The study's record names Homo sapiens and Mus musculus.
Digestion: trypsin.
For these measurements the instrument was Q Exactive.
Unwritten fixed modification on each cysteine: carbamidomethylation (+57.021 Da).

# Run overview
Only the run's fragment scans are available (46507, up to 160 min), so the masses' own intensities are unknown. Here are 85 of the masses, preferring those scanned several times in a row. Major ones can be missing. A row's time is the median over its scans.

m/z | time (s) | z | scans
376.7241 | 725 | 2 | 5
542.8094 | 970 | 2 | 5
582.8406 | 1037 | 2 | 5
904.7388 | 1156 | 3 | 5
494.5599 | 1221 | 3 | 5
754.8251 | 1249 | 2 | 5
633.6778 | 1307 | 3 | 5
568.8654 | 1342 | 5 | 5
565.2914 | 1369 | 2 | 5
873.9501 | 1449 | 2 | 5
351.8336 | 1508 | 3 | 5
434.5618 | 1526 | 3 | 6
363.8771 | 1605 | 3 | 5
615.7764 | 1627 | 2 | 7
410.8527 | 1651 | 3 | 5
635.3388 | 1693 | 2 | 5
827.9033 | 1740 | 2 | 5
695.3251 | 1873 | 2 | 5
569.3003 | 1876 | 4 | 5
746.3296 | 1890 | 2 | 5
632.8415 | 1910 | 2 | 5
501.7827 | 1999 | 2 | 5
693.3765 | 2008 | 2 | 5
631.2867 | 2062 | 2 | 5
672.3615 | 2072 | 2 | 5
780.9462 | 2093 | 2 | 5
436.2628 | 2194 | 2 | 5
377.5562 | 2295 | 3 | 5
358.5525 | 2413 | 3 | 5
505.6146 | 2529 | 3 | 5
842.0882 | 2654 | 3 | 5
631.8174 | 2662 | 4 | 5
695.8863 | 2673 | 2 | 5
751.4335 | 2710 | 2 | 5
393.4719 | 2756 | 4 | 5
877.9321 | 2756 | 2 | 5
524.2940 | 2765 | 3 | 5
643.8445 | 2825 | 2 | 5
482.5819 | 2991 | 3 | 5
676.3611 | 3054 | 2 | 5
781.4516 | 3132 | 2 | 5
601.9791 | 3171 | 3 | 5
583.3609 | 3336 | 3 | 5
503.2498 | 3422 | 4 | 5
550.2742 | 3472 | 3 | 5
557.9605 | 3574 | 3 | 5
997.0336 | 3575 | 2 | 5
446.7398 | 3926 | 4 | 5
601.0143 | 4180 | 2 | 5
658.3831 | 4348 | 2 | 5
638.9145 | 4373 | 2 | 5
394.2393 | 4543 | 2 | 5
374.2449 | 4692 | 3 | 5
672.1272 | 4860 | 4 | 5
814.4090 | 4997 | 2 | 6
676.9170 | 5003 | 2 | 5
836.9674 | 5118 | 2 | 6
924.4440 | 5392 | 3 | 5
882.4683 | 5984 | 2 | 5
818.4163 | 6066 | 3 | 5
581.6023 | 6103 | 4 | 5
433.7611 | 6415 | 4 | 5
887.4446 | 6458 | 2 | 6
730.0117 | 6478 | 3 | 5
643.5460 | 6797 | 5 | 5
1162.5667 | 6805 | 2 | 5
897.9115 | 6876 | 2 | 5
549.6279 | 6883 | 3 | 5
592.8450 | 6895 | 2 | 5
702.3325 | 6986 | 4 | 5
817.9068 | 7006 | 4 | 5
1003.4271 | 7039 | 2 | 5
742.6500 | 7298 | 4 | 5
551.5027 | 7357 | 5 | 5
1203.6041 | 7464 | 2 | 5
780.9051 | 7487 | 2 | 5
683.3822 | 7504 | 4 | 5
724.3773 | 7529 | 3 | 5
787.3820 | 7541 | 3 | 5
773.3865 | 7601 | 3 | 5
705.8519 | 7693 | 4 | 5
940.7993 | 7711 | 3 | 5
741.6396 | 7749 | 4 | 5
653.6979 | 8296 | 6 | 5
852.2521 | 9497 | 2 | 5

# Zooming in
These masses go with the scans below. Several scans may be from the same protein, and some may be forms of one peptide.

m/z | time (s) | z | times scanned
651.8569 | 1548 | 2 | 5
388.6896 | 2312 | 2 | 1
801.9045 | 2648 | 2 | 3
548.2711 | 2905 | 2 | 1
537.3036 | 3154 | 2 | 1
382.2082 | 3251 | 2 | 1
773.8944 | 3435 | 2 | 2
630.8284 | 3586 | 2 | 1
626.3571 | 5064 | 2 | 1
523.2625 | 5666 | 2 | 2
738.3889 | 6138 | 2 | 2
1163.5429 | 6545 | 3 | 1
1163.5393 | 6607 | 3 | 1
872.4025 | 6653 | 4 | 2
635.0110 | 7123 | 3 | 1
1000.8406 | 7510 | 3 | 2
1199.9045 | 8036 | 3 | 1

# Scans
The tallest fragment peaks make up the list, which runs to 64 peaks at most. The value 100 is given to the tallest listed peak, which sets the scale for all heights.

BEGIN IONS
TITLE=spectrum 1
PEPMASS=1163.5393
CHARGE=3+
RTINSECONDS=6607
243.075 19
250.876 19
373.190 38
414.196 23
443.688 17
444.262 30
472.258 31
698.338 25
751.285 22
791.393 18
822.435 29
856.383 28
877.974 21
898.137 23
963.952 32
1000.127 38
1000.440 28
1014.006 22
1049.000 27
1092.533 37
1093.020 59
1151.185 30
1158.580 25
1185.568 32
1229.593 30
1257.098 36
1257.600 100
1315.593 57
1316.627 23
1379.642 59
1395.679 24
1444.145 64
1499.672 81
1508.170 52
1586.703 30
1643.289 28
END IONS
Peptide matches:
- AMLGVQEEDGSWSAVTLSNDHNAQDERELER selected as M+2 (prob. 0.90)
Protein: [Pyruvate dehydrogenase [acetyl-transferring]]-phosphatase 1, mitochondrial (Pdp1, Q05BF9, Mus musculus)
Ion assignments:
b4 373.190
b5 472.258
y16^2+ 963.952
y18^2+ 1049.000
y19^2+ 1092.533
y20^2+ 1185.568
y22^2+ 1257.600
y24^2+ 1379.642
y25^2+ 1444.145
y26-NH3^2+ 1499.672
y26^2+ 1508.170

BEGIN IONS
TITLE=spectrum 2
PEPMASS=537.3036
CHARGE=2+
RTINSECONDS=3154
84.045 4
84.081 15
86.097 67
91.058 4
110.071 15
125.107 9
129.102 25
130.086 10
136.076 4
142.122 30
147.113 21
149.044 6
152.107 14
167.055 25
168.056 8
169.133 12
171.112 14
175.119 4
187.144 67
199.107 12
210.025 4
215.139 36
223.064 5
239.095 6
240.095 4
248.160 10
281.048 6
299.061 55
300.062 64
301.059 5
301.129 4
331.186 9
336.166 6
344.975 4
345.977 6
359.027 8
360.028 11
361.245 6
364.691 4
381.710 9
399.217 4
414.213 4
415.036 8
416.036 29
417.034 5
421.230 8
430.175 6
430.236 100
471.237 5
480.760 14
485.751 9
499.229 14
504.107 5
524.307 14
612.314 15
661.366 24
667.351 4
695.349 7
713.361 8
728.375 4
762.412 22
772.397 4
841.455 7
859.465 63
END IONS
Peptide matches:
- LTPTHYLTK (prob. 0.99)
Protein: Dolichyl-diphosphooligosaccharide--protein glycosyltransferase subunit 2 (RPN2, P04844)
Ion assignments:
imm(K-NH3) 84.081
imm(L/I) 86.097
imm(H) 110.071
y1-H2O 129.102
y1-NH3 130.086
imm(Y) 136.076
y1 147.113
int(TP-CO) 171.112
a2 187.144
int(TP) 199.107
b2 215.139
y2 248.160
int(HY) 301.129
y5^2+ 331.186
int(PTH) 336.166
y3 361.245
y6^2+ 381.710
int(HYL) 414.213
y7-H2O^2+ 421.230
y7^2+ 430.236
y8^2+ 480.760
int(PTHY) 499.229
y4 524.307
int(PTHYL) 612.314
y5 661.366
b6-H2O 695.349
b6 713.361
y6 762.412
y7-H2O 841.455
y7 859.465

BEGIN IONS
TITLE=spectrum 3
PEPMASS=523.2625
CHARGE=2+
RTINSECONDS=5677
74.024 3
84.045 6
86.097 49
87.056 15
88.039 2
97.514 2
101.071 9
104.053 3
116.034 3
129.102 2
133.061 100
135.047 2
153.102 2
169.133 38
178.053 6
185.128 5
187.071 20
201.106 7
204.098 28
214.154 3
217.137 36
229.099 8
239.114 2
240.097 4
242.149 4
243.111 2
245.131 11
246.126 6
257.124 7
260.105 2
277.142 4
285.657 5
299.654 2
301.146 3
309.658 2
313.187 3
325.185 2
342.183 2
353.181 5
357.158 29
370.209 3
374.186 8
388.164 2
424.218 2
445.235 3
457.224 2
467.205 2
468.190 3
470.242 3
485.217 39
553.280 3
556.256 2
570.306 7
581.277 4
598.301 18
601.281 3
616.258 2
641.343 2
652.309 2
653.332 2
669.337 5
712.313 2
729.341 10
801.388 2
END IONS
Peptide matches:
- LMPMQQIAN (prob. 0.99)
Protein: Succinyl-CoA:3-ketoacid coenzyme A transferase 1, mitochondrial (OXCT1, P55809)
Ion assignments:
imm(Q-NH3) 84.045
imm(L/I) 86.097
imm(N) 87.056
imm(Q) 101.071
imm(M) 104.053
y1-NH3 116.034
y1 133.061
int(IA) 185.128
y2-NH3 187.071
int(MP-CO) 201.106
y2 204.098
int(QI-CO) 214.154
a2 217.137
int(MP) 229.099
int(QI) 242.149
b2 245.131
int(QQ) 257.124
int(MQ) 260.105
int(QIA) 313.187
b3 342.183
int(PMQ) 357.158
int(QQI) 370.209
int(MQQ) 388.164
y4 445.235
int(PMQQ) 485.217
int(PMQQI) 598.301
b5 601.281
int(PMQQIA) 669.337
b6-NH3 712.313
b6 729.341
y7 801.388

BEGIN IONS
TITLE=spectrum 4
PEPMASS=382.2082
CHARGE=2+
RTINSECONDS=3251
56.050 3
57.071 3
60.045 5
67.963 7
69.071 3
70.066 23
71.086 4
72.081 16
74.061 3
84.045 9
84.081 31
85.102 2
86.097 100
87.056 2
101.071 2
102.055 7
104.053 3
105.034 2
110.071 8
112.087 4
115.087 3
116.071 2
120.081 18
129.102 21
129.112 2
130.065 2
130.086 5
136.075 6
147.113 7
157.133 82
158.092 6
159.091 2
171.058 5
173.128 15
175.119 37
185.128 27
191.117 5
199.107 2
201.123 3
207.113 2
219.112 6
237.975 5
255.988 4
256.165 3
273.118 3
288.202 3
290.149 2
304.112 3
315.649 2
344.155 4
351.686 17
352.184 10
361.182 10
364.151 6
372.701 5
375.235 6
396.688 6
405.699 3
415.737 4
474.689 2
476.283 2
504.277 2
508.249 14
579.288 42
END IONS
Peptide matches:
- AIAFADR (prob. 0.99)
Protein: Glutamyl-tRNA(Gln) amidotransferase subunit C, mitochondrial (GATC, O43716)
Ion assignments:
imm(L/I) 86.097
imm(R-NH3) 112.087
imm(F) 120.081
imm(R) 129.112
a2 157.133
y1-NH3 158.092
y1 175.119
b2 185.128
int(AF-CO) 191.117
int(AF) 219.112
b3 256.165
y2-NH3 273.118
y2 290.149
y3-NH3 344.155
y3 361.182
y4 508.249
y5 579.288

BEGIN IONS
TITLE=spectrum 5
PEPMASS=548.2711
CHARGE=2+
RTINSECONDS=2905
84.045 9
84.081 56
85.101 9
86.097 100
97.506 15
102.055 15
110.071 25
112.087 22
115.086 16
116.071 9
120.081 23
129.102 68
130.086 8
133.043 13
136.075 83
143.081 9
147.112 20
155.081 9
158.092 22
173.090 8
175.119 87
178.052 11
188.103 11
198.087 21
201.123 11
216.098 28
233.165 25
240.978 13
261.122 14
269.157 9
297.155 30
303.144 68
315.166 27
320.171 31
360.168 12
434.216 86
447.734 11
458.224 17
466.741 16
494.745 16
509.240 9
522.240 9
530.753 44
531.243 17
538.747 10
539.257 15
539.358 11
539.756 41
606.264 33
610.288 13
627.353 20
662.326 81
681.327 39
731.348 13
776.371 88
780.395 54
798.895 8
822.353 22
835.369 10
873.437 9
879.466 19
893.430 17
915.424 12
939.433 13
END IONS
Peptide matches:
- YRGIGDCVR (prob. 0.99)
Protein: Tricarboxylate transport protein, mitochondrial (SLC25A1, P53007)
Ion assignments:
imm(L/I) 86.097
imm(R-NH3) 112.087
imm(C(cam)) 133.043
imm(Y) 136.075
y1-NH3 158.092
y1 175.119
b2-NH3 303.144
b2 320.171
b3-NH3 360.168
y3 434.216
y8-NH3^2+ 458.224
y8^2+ 466.741
parent-H2O^2+ 539.257
parent-NH3^2+ 539.756
y5 606.264
b6 662.326
y7 776.371
b7 822.353
Likely co-fragmented peptide: NTVVATGGYGR (2+), giving b2 216.098, b3 315.166, y7 681.327, y8 780.395, y9 879.466

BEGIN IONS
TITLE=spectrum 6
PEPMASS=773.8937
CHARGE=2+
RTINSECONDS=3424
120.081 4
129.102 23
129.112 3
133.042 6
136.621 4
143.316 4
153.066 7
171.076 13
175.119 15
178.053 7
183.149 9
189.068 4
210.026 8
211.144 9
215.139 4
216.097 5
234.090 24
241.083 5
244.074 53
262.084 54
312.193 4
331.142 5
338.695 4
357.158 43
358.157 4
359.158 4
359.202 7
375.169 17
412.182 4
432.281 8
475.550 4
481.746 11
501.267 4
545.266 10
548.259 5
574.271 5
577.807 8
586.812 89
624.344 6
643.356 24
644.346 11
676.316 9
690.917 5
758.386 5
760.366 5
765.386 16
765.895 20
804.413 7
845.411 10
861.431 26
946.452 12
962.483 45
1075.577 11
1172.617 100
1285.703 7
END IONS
Peptide matches:
- CTLPLTGKQCVNR (prob. 0.99)
Protein: Succinyl-CoA:3-ketoacid coenzyme A transferase 1, mitochondrial (OXCT1, P55809)
Ion assignments:
imm(R) 129.112
a1 133.042
y1 175.119
int(LP-CO) 183.149
int(LP) 211.144
int(TL) 215.139
a2 234.090
b2-H2O 244.074
b2 262.084
int(TLP) 312.193
b3-H2O 357.158
b3 375.169
y8^2+ 481.746
y4 548.259
y10-H2O^2+ 577.807
y10^2+ 586.812
y11^2+ 643.356
y5 676.316
parent-NH3^2+ 765.386
parent-NH3^2+ M+1 765.895
y6 804.413
y7 861.431
y8 962.483
y10 1172.617
y11 1285.703

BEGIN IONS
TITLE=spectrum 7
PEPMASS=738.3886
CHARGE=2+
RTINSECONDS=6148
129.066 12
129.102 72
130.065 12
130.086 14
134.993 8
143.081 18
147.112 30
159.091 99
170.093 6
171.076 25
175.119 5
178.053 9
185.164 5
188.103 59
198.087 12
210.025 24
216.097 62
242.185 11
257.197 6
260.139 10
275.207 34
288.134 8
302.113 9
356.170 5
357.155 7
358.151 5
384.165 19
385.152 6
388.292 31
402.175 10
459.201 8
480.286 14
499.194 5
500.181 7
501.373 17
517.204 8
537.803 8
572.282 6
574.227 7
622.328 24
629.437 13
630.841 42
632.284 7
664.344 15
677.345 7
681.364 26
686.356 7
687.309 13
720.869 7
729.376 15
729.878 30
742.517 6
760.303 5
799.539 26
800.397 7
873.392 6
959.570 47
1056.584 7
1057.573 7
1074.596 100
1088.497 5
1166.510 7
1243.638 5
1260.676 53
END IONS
Peptide matches:
- NTWDCGLQILKK (prob. 0.99)
Protein: Tricarboxylate transport protein, mitochondrial (SLC25A1, P53007)
Ion assignments:
y1-H2O 129.102
y1-NH3 130.086
y1 147.112
imm(W) 159.091
a2 188.103
b2-H2O 198.087
b2 216.097
int(LK) 242.185
y2-H2O 257.197
int(TW-CO) 260.139
y2 275.207
int(TW) 288.134
int(WD) 302.113
b3-H2O 384.165
b3-NH3 385.152
y3 388.292
b3 402.175
int(CGLQ) 459.201
y8^2+ 480.286
b4-H2O 499.194
b4-NH3 500.181
y4 501.373
b4 517.204
y9^2+ 537.803
y10-NH3^2+ 622.328
y5 629.437
y10^2+ 630.841
y11^2+ 681.364
parent-H2O^2+ 729.376
parent-NH3^2+ 729.878
y6 742.517
y7 799.539
y8 959.570
y9-H2O 1056.584
y9-NH3 1057.573
y9 1074.596
y10-NH3 1243.638
y10 1260.676

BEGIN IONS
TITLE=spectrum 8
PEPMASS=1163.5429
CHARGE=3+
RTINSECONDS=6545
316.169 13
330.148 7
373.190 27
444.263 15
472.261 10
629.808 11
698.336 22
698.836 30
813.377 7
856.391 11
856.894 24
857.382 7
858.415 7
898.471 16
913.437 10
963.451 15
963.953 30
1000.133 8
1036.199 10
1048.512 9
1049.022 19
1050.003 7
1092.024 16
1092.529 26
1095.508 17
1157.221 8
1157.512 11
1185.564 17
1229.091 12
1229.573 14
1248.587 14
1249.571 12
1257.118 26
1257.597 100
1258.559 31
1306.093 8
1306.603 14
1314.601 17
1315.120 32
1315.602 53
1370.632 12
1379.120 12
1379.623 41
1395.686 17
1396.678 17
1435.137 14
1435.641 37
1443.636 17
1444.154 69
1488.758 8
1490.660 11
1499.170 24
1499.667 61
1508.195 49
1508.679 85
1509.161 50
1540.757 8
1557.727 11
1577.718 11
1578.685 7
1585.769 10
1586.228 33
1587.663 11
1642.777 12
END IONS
Peptide matches:
- AMLGVQEEDGSWSAVTLSNDHNAQDERELER selected as M+2 (prob. 0.90)
Protein: [Pyruvate dehydrogenase [acetyl-transferring]]-phosphatase 1, mitochondrial (Pdp1, Q05BF9, Mus musculus)
Ion assignments:
b3 316.169
b4 373.190
b5 472.261
y11^2+ 698.836
y13^2+ 813.377
y14^2+ 856.894
b8 858.415
y15^2+ 913.437
y16^2+ 963.953
y18^2+ 1049.022
y19^2+ 1092.529
parent-NH3^3+ 1157.221
y20^2+ 1185.564
y21^2+ 1229.091
y22-H2O^2+ 1248.587
y22^2+ 1257.597
y23-H2O^2+ 1306.093
y23-NH3^2+ 1306.603
y23^2+ 1315.120
y24-H2O^2+ 1370.632
y24^2+ 1379.623
y11 1396.678
y25-H2O^2+ 1435.137
y25-NH3^2+ 1435.641
b14-H2O 1443.636
y25^2+ 1444.154
y26-H2O^2+ 1499.170
y26-NH3^2+ 1499.667
y26^2+ 1508.195
y27^2+ 1557.727
y28-NH3^2+ 1577.718
y28^2+ 1586.228
y29^2+ 1642.777

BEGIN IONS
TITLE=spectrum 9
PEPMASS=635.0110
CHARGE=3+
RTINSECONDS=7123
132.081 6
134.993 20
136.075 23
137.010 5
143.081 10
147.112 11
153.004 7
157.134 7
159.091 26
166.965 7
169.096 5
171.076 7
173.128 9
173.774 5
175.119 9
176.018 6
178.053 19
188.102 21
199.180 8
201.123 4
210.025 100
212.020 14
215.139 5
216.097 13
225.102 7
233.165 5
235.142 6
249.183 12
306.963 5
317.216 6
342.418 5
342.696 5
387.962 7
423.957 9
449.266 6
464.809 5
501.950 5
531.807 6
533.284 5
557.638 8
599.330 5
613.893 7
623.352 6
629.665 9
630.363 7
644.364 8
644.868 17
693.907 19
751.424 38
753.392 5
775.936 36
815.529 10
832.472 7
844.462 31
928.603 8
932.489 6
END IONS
Compared with scan 7, the neutral mass is about 427.25 Da heavier. Shared peaks include that scan's b2 and y1. Moved by the same mass, divided by the ion's charge: scan 7's y3 to 815.529 (y7 here), y4 to 928.603 (y8 here), y8^2+ to 693.907 (y12^2+ here), y9^2+ to 751.424 (y13^2+ here), y10^2+ to 844.462 (y14^2+ here).
Peptide matches:
- NTWDCGLQILKKEGLK (prob. 0.99)
Protein: Tricarboxylate transport protein, mitochondrial (SLC25A1, P53007)
Ion assignments:
y1 147.112
imm(W) 159.091
a2 188.102
b2 216.097
y3 317.216
y8^2+ 464.809
y11^2+ 613.893
y12^2+ 693.907
y13^2+ 751.424
y7 815.529
y14^2+ 844.462
y8 928.603

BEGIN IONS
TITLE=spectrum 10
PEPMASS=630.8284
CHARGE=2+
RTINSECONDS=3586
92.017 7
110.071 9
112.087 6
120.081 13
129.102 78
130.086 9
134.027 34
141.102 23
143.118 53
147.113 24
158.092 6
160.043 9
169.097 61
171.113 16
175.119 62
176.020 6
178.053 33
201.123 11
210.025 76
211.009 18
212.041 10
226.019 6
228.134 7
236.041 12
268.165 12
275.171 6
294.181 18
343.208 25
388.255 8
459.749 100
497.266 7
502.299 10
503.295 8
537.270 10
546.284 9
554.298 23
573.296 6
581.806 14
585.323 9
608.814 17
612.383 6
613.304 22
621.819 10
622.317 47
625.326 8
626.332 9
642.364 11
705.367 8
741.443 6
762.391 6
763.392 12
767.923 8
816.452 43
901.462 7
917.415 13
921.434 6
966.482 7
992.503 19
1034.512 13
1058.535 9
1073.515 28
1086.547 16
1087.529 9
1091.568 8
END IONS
Peptide matches:
- GIGDCVRQTVR (prob. 0.99)
Protein: Tricarboxylate transport protein, mitochondrial (SLC25A1, P53007)
Ion assignments:
imm(R-NH3) 112.087
a2 143.118
y1-NH3 158.092
b2 171.113
y1 175.119
b3 228.134
y7^2+ 459.749
y4 503.295
parent-H2O^2+ 621.819
parent-NH3^2+ 622.317
y5-NH3 642.364
y6-NH3 741.443
y7-NH3 901.462
y9-NH3 1073.515

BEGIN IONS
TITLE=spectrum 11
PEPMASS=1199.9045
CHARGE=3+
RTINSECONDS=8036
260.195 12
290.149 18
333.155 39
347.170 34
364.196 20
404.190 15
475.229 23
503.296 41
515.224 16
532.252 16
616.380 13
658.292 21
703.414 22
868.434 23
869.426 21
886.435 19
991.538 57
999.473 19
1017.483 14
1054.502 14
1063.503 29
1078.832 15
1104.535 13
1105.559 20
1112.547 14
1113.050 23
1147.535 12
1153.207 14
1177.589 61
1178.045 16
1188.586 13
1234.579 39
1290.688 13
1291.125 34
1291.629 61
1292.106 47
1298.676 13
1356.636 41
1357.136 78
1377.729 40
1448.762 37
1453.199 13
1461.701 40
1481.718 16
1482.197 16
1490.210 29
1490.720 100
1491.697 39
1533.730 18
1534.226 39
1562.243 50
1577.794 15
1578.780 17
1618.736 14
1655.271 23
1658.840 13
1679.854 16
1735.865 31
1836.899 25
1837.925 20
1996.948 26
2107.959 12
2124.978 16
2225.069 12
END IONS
Peptide matches:
- AAFGQGSGPIMLDEVQCTGTEASLADCKSLGWLK (prob. 0.99)
Protein: Galectin-3-binding protein (LGALS3BP, Q08380)
Ion assignments:
y2 260.195
b3 290.149
int(FGQ) 333.155
b4 347.170
int(AFGQ) 404.190
b5 475.229
y4 503.296
b6-NH3 515.224
b6 532.252
y5 616.380
b8-H2O 658.292
y6 703.414
y16^2+ 868.434
b10-NH3 869.426
b10 886.435
y8 991.538
b11-H2O 999.473
b11 1017.483
y19-NH3^2+ 1054.502
y20^2+ 1112.547
y20^2+ M+1 1113.050
y10 1177.589
y22^2+ 1234.579
y11 1290.688
y23^2+ 1291.125
y23^2+ M+1 1291.629
y24^2+ 1356.636
y24^2+ M+1 1357.136
y12 1377.729
y13 1448.762
y26-NH3^2+ 1453.199
y26^2+ 1461.701
y27-NH3^2+ 1481.718
y27^2+ 1490.210
y27^2+ M+1 1490.720
y28^2+ 1533.730
y28^2+ M+1 1534.226
y29^2+ 1562.243
y14 1577.794
y16 1735.865
y17 1836.899
y18 1996.948
y19-NH3 2107.959
y19 2124.978

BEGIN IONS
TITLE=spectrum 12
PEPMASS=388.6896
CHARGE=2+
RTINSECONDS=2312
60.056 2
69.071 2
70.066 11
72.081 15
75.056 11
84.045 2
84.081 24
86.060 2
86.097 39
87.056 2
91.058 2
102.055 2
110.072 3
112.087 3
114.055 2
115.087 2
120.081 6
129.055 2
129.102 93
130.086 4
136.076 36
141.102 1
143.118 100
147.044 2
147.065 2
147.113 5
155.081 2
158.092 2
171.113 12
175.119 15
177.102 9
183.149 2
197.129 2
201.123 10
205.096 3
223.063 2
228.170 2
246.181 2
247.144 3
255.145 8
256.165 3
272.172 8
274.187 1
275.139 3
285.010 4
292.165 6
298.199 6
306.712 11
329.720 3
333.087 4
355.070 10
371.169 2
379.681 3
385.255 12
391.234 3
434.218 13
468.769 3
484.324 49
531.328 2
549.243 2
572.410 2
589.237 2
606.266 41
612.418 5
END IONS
Against scan 5, the neutral mass is about 319.16 Da lighter. Recurring here: scan 5's y1, y3 and y5.
Peptide matches:
- GIGDCVR (prob. 0.99)
Protein: Tricarboxylate transport protein, mitochondrial (SLC25A1, P53007)
Ion assignments:
imm(V) 72.081
imm(L/I) 86.097
imm(R-NH3) 112.087
a2 143.118
y1-NH3 158.092
b2 171.113
y1 175.119
y2 274.187
int(GDC) 333.087
parent-H2O^2+ 379.681
y3 434.218
y4 549.243
y5-NH3 589.237
y5 606.266

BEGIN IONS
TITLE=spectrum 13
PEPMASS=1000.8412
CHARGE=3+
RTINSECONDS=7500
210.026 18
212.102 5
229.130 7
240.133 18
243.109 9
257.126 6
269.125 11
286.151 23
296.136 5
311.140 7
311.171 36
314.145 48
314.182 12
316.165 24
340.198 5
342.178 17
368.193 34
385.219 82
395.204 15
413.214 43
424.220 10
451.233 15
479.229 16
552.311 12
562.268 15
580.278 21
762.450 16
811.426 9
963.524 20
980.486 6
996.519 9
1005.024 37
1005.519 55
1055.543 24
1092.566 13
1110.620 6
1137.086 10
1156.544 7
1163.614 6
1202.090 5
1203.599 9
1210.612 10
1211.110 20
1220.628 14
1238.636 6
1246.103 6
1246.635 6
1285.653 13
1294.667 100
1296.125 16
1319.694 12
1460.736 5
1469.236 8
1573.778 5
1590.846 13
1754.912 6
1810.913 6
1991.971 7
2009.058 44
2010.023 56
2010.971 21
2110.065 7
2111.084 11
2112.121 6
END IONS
Peptide matches:
- AGGAGVPAFYTPTGYGTLVQEGGSPIKYNK (prob. 0.99)
Protein: Succinyl-CoA:3-ketoacid coenzyme A transferase 1, mitochondrial (OXCT1, P55809)
Ion assignments:
a4 229.130
int(GGAG) 243.109
b4 257.126
a5 286.151
b5-H2O 296.136
int(FY) 311.140
b5 314.145
int(PAF) 316.165
a6 385.219
b6-H2O 395.204
b6 413.214
y3 424.220
int(PAFY) 479.229
y4 552.311
int(PAFYT) 580.278
y6 762.450
y9 963.524
y19-NH3^2+ 996.519
y19^2+ 1005.024
y19^2+ M+1 1005.519
y20^2+ 1055.543
y10 1092.566
y21^2+ 1137.086
y22-NH3^2+ 1202.090
y11-NH3 1203.599
y22^2+ 1210.612
y22^2+ M+1 1211.110
y11 1220.628
y24-H2O^2+ 1285.653
y24^2+ 1294.667
y12 1319.694
y15 1590.846
y17 1810.913
y19 2009.058
y20 2110.065
y20 M+1 2111.084

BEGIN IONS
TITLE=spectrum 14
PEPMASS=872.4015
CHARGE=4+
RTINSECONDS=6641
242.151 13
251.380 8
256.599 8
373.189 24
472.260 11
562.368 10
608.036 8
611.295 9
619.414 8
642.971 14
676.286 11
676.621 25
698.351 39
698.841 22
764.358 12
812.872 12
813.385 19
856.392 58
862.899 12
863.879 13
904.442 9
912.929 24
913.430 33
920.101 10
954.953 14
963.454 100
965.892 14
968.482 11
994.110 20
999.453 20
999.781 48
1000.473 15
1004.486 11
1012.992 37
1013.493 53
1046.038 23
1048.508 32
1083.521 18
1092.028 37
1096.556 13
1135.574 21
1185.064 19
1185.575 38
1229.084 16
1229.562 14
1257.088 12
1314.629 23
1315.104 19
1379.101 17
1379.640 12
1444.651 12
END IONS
Peptide matches:
- AMLGVQEEDGSWSAVTLSNDHNAQDERELER (prob. 0.80)
- AMLGVQEEDGSWSAVTLSNDHNAQNERELER selected as M+1 (prob. 0.10)
Protein: [Pyruvate dehydrogenase [acetyl-transferring]]-phosphatase 1, mitochondrial (Pdp1, Q05BF9, Mus musculus), if the peptide is right
Ion assignments, taking the likeliest candidate:
b4 373.189
b5 472.260
y16^3+ 642.971
y11^2+ 698.841
y13^2+ 813.385
y15-H2O^2+ 904.442
y15^2+ 913.430
y24^3+ 920.101
y16-H2O^2+ 954.953
y17-H2O^2+ 1004.486
y17^2+ 1013.493
y19-H2O^2+ 1083.521
y20^2+ 1185.575
y21^2+ 1229.084
y23^2+ 1315.104
y24^2+ 1379.640

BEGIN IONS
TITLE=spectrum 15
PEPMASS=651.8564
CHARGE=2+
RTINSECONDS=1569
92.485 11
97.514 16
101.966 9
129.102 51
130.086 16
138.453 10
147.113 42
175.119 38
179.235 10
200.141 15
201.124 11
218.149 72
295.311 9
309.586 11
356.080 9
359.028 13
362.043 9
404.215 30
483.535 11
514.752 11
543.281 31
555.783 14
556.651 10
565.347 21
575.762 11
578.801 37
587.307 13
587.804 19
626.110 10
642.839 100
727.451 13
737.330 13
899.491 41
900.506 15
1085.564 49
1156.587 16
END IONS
Peptide matches:
- LSIRKEGDGEAK (prob. 0.90)
Protein: Succinyl-CoA:3-ketoacid coenzyme A transferase 1, mitochondrial (OXCT1, P55809)
Ion assignments:
y1-H2O 129.102
y1-NH3 130.086
y1 147.113
y2-H2O 200.141
b2 201.124
y2 218.149
y4 404.215
b10^2+ 543.281
b11^2+ 578.801
parent-H2O^2+ 642.839
b6 727.451
b8 899.491
b10 1085.564
b11 1156.587

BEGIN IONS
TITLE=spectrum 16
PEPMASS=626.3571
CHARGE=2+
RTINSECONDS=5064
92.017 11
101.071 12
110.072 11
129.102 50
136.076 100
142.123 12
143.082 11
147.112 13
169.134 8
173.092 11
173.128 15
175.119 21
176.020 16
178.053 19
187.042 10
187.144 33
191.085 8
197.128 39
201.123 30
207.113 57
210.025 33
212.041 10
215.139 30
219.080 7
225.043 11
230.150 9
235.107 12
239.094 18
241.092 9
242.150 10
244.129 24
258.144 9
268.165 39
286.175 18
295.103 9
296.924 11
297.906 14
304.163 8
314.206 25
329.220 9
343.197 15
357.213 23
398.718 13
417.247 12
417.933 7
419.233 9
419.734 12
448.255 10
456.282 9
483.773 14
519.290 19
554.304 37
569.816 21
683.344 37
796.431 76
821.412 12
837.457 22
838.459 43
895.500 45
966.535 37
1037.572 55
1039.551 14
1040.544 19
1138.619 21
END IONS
Peptide matches:
- ITAAVIEHLER (prob. 0.99)
Protein: Glutamyl-tRNA(Gln) amidotransferase subunit C, mitochondrial (GATC, O43716)
Ion assignments:
imm(H) 110.072
int(AA) 143.082
int(TA) 173.092
y1 175.119
a2 187.144
b2-H2O 197.128
b2 215.139
int(AAV) 242.150
int(TAA) 244.129
b3-H2O 268.165
b3 286.175
y2 304.163
a4 329.220
int(TAAV) 343.197
b4 357.213
y6^2+ 398.718
y3 417.247
y7^2+ 448.255
b5 456.282
y8^2+ 483.773
y9^2+ 519.290
y4 554.304
y10^2+ 569.816
y5 683.344
y6 796.431
y7 895.500
y8 966.535
y9 1037.572
y10 1138.619

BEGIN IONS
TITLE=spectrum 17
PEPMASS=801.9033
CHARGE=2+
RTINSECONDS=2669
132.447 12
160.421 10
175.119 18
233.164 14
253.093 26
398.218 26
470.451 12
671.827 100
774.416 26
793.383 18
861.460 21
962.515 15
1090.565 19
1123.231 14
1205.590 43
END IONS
Peptide matches:
- FIHDQTSPNPKYR (prob. 0.99)
Protein: Tricarboxylate transport protein, mitochondrial (SLC25A1, P53007)
Ion assignments:
y1 175.119
a2 233.164
int(HD) 253.093
b3 398.218
y11^2+ 671.827
y6 774.416
parent-NH3^2+ 793.383
y7 861.460
y8 962.515
y9 1090.565
y10 1205.590

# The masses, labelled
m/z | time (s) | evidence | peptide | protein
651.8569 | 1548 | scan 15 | LSIRKEGDGEAK | OXCT1
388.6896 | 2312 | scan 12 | GIGDCVR | SLC25A1
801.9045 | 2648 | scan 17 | FIHDQTSPNPKYR | SLC25A1
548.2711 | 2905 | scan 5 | YRGIGDCVR | SLC25A1
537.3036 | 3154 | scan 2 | LTPTHYLTK | RPN2
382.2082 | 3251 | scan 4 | AIAFADR | GATC
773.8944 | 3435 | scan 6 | CTLPLTGKQCVNR | OXCT1
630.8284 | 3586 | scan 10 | GIGDCVRQTVR | SLC25A1
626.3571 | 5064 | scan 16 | ITAAVIEHLER | GATC
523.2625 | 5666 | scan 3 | LMPMQQIAN | OXCT1
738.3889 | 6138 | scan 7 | NTWDCGLQILKK | SLC25A1
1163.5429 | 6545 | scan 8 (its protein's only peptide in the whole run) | AMLGVQEEDGSWSAVTLSNDHNAQDERELER selected as M+2 | Pdp1 (rests on one peptide)
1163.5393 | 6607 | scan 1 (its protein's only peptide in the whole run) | AMLGVQEEDGSWSAVTLSNDHNAQDERELER selected as M+2 | Pdp1 (rests on one peptide)
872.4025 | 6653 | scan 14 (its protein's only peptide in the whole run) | AMLGVQEEDGSWSAVTLSNDHNAQDERELER (uncertain) | Pdp1, if the peptide is right (rests on one peptide)
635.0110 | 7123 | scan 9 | NTWDCGLQILKKEGLK | SLC25A1
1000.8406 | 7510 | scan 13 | AGGAGVPAFYTPTGYGTLVQEGGSPIKYNK | OXCT1
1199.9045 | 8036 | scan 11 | AAFGQGSGPIMLDEVQCTGTEASLADCKSLGWLK | LGALS3BP

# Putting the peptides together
- Scans 3, 6, 13 and 15: 4 peptides of Succinyl-CoA:3-ketoacid coenzyme A transferase 1, mitochondrial (OXCT1, P55809). These scans cover residues 147-176, 282-293, 456-468 and 512-520 of its 520 residues.
- Scans 4 and 16: 2 peptides of Glutamyl-tRNA(Gln) amidotransferase subunit C, mitochondrial (GATC, O43716). These scans cover residues 32-42 and 60-66 of its 136 residues.
- Scans 5, 7, 9, 10, 12 and 17: 6 peptides of Tricarboxylate transport protein, mitochondrial (SLC25A1, P53007). These scans cover residues 64-76, 150-162 and 258-273 of its 311 residues.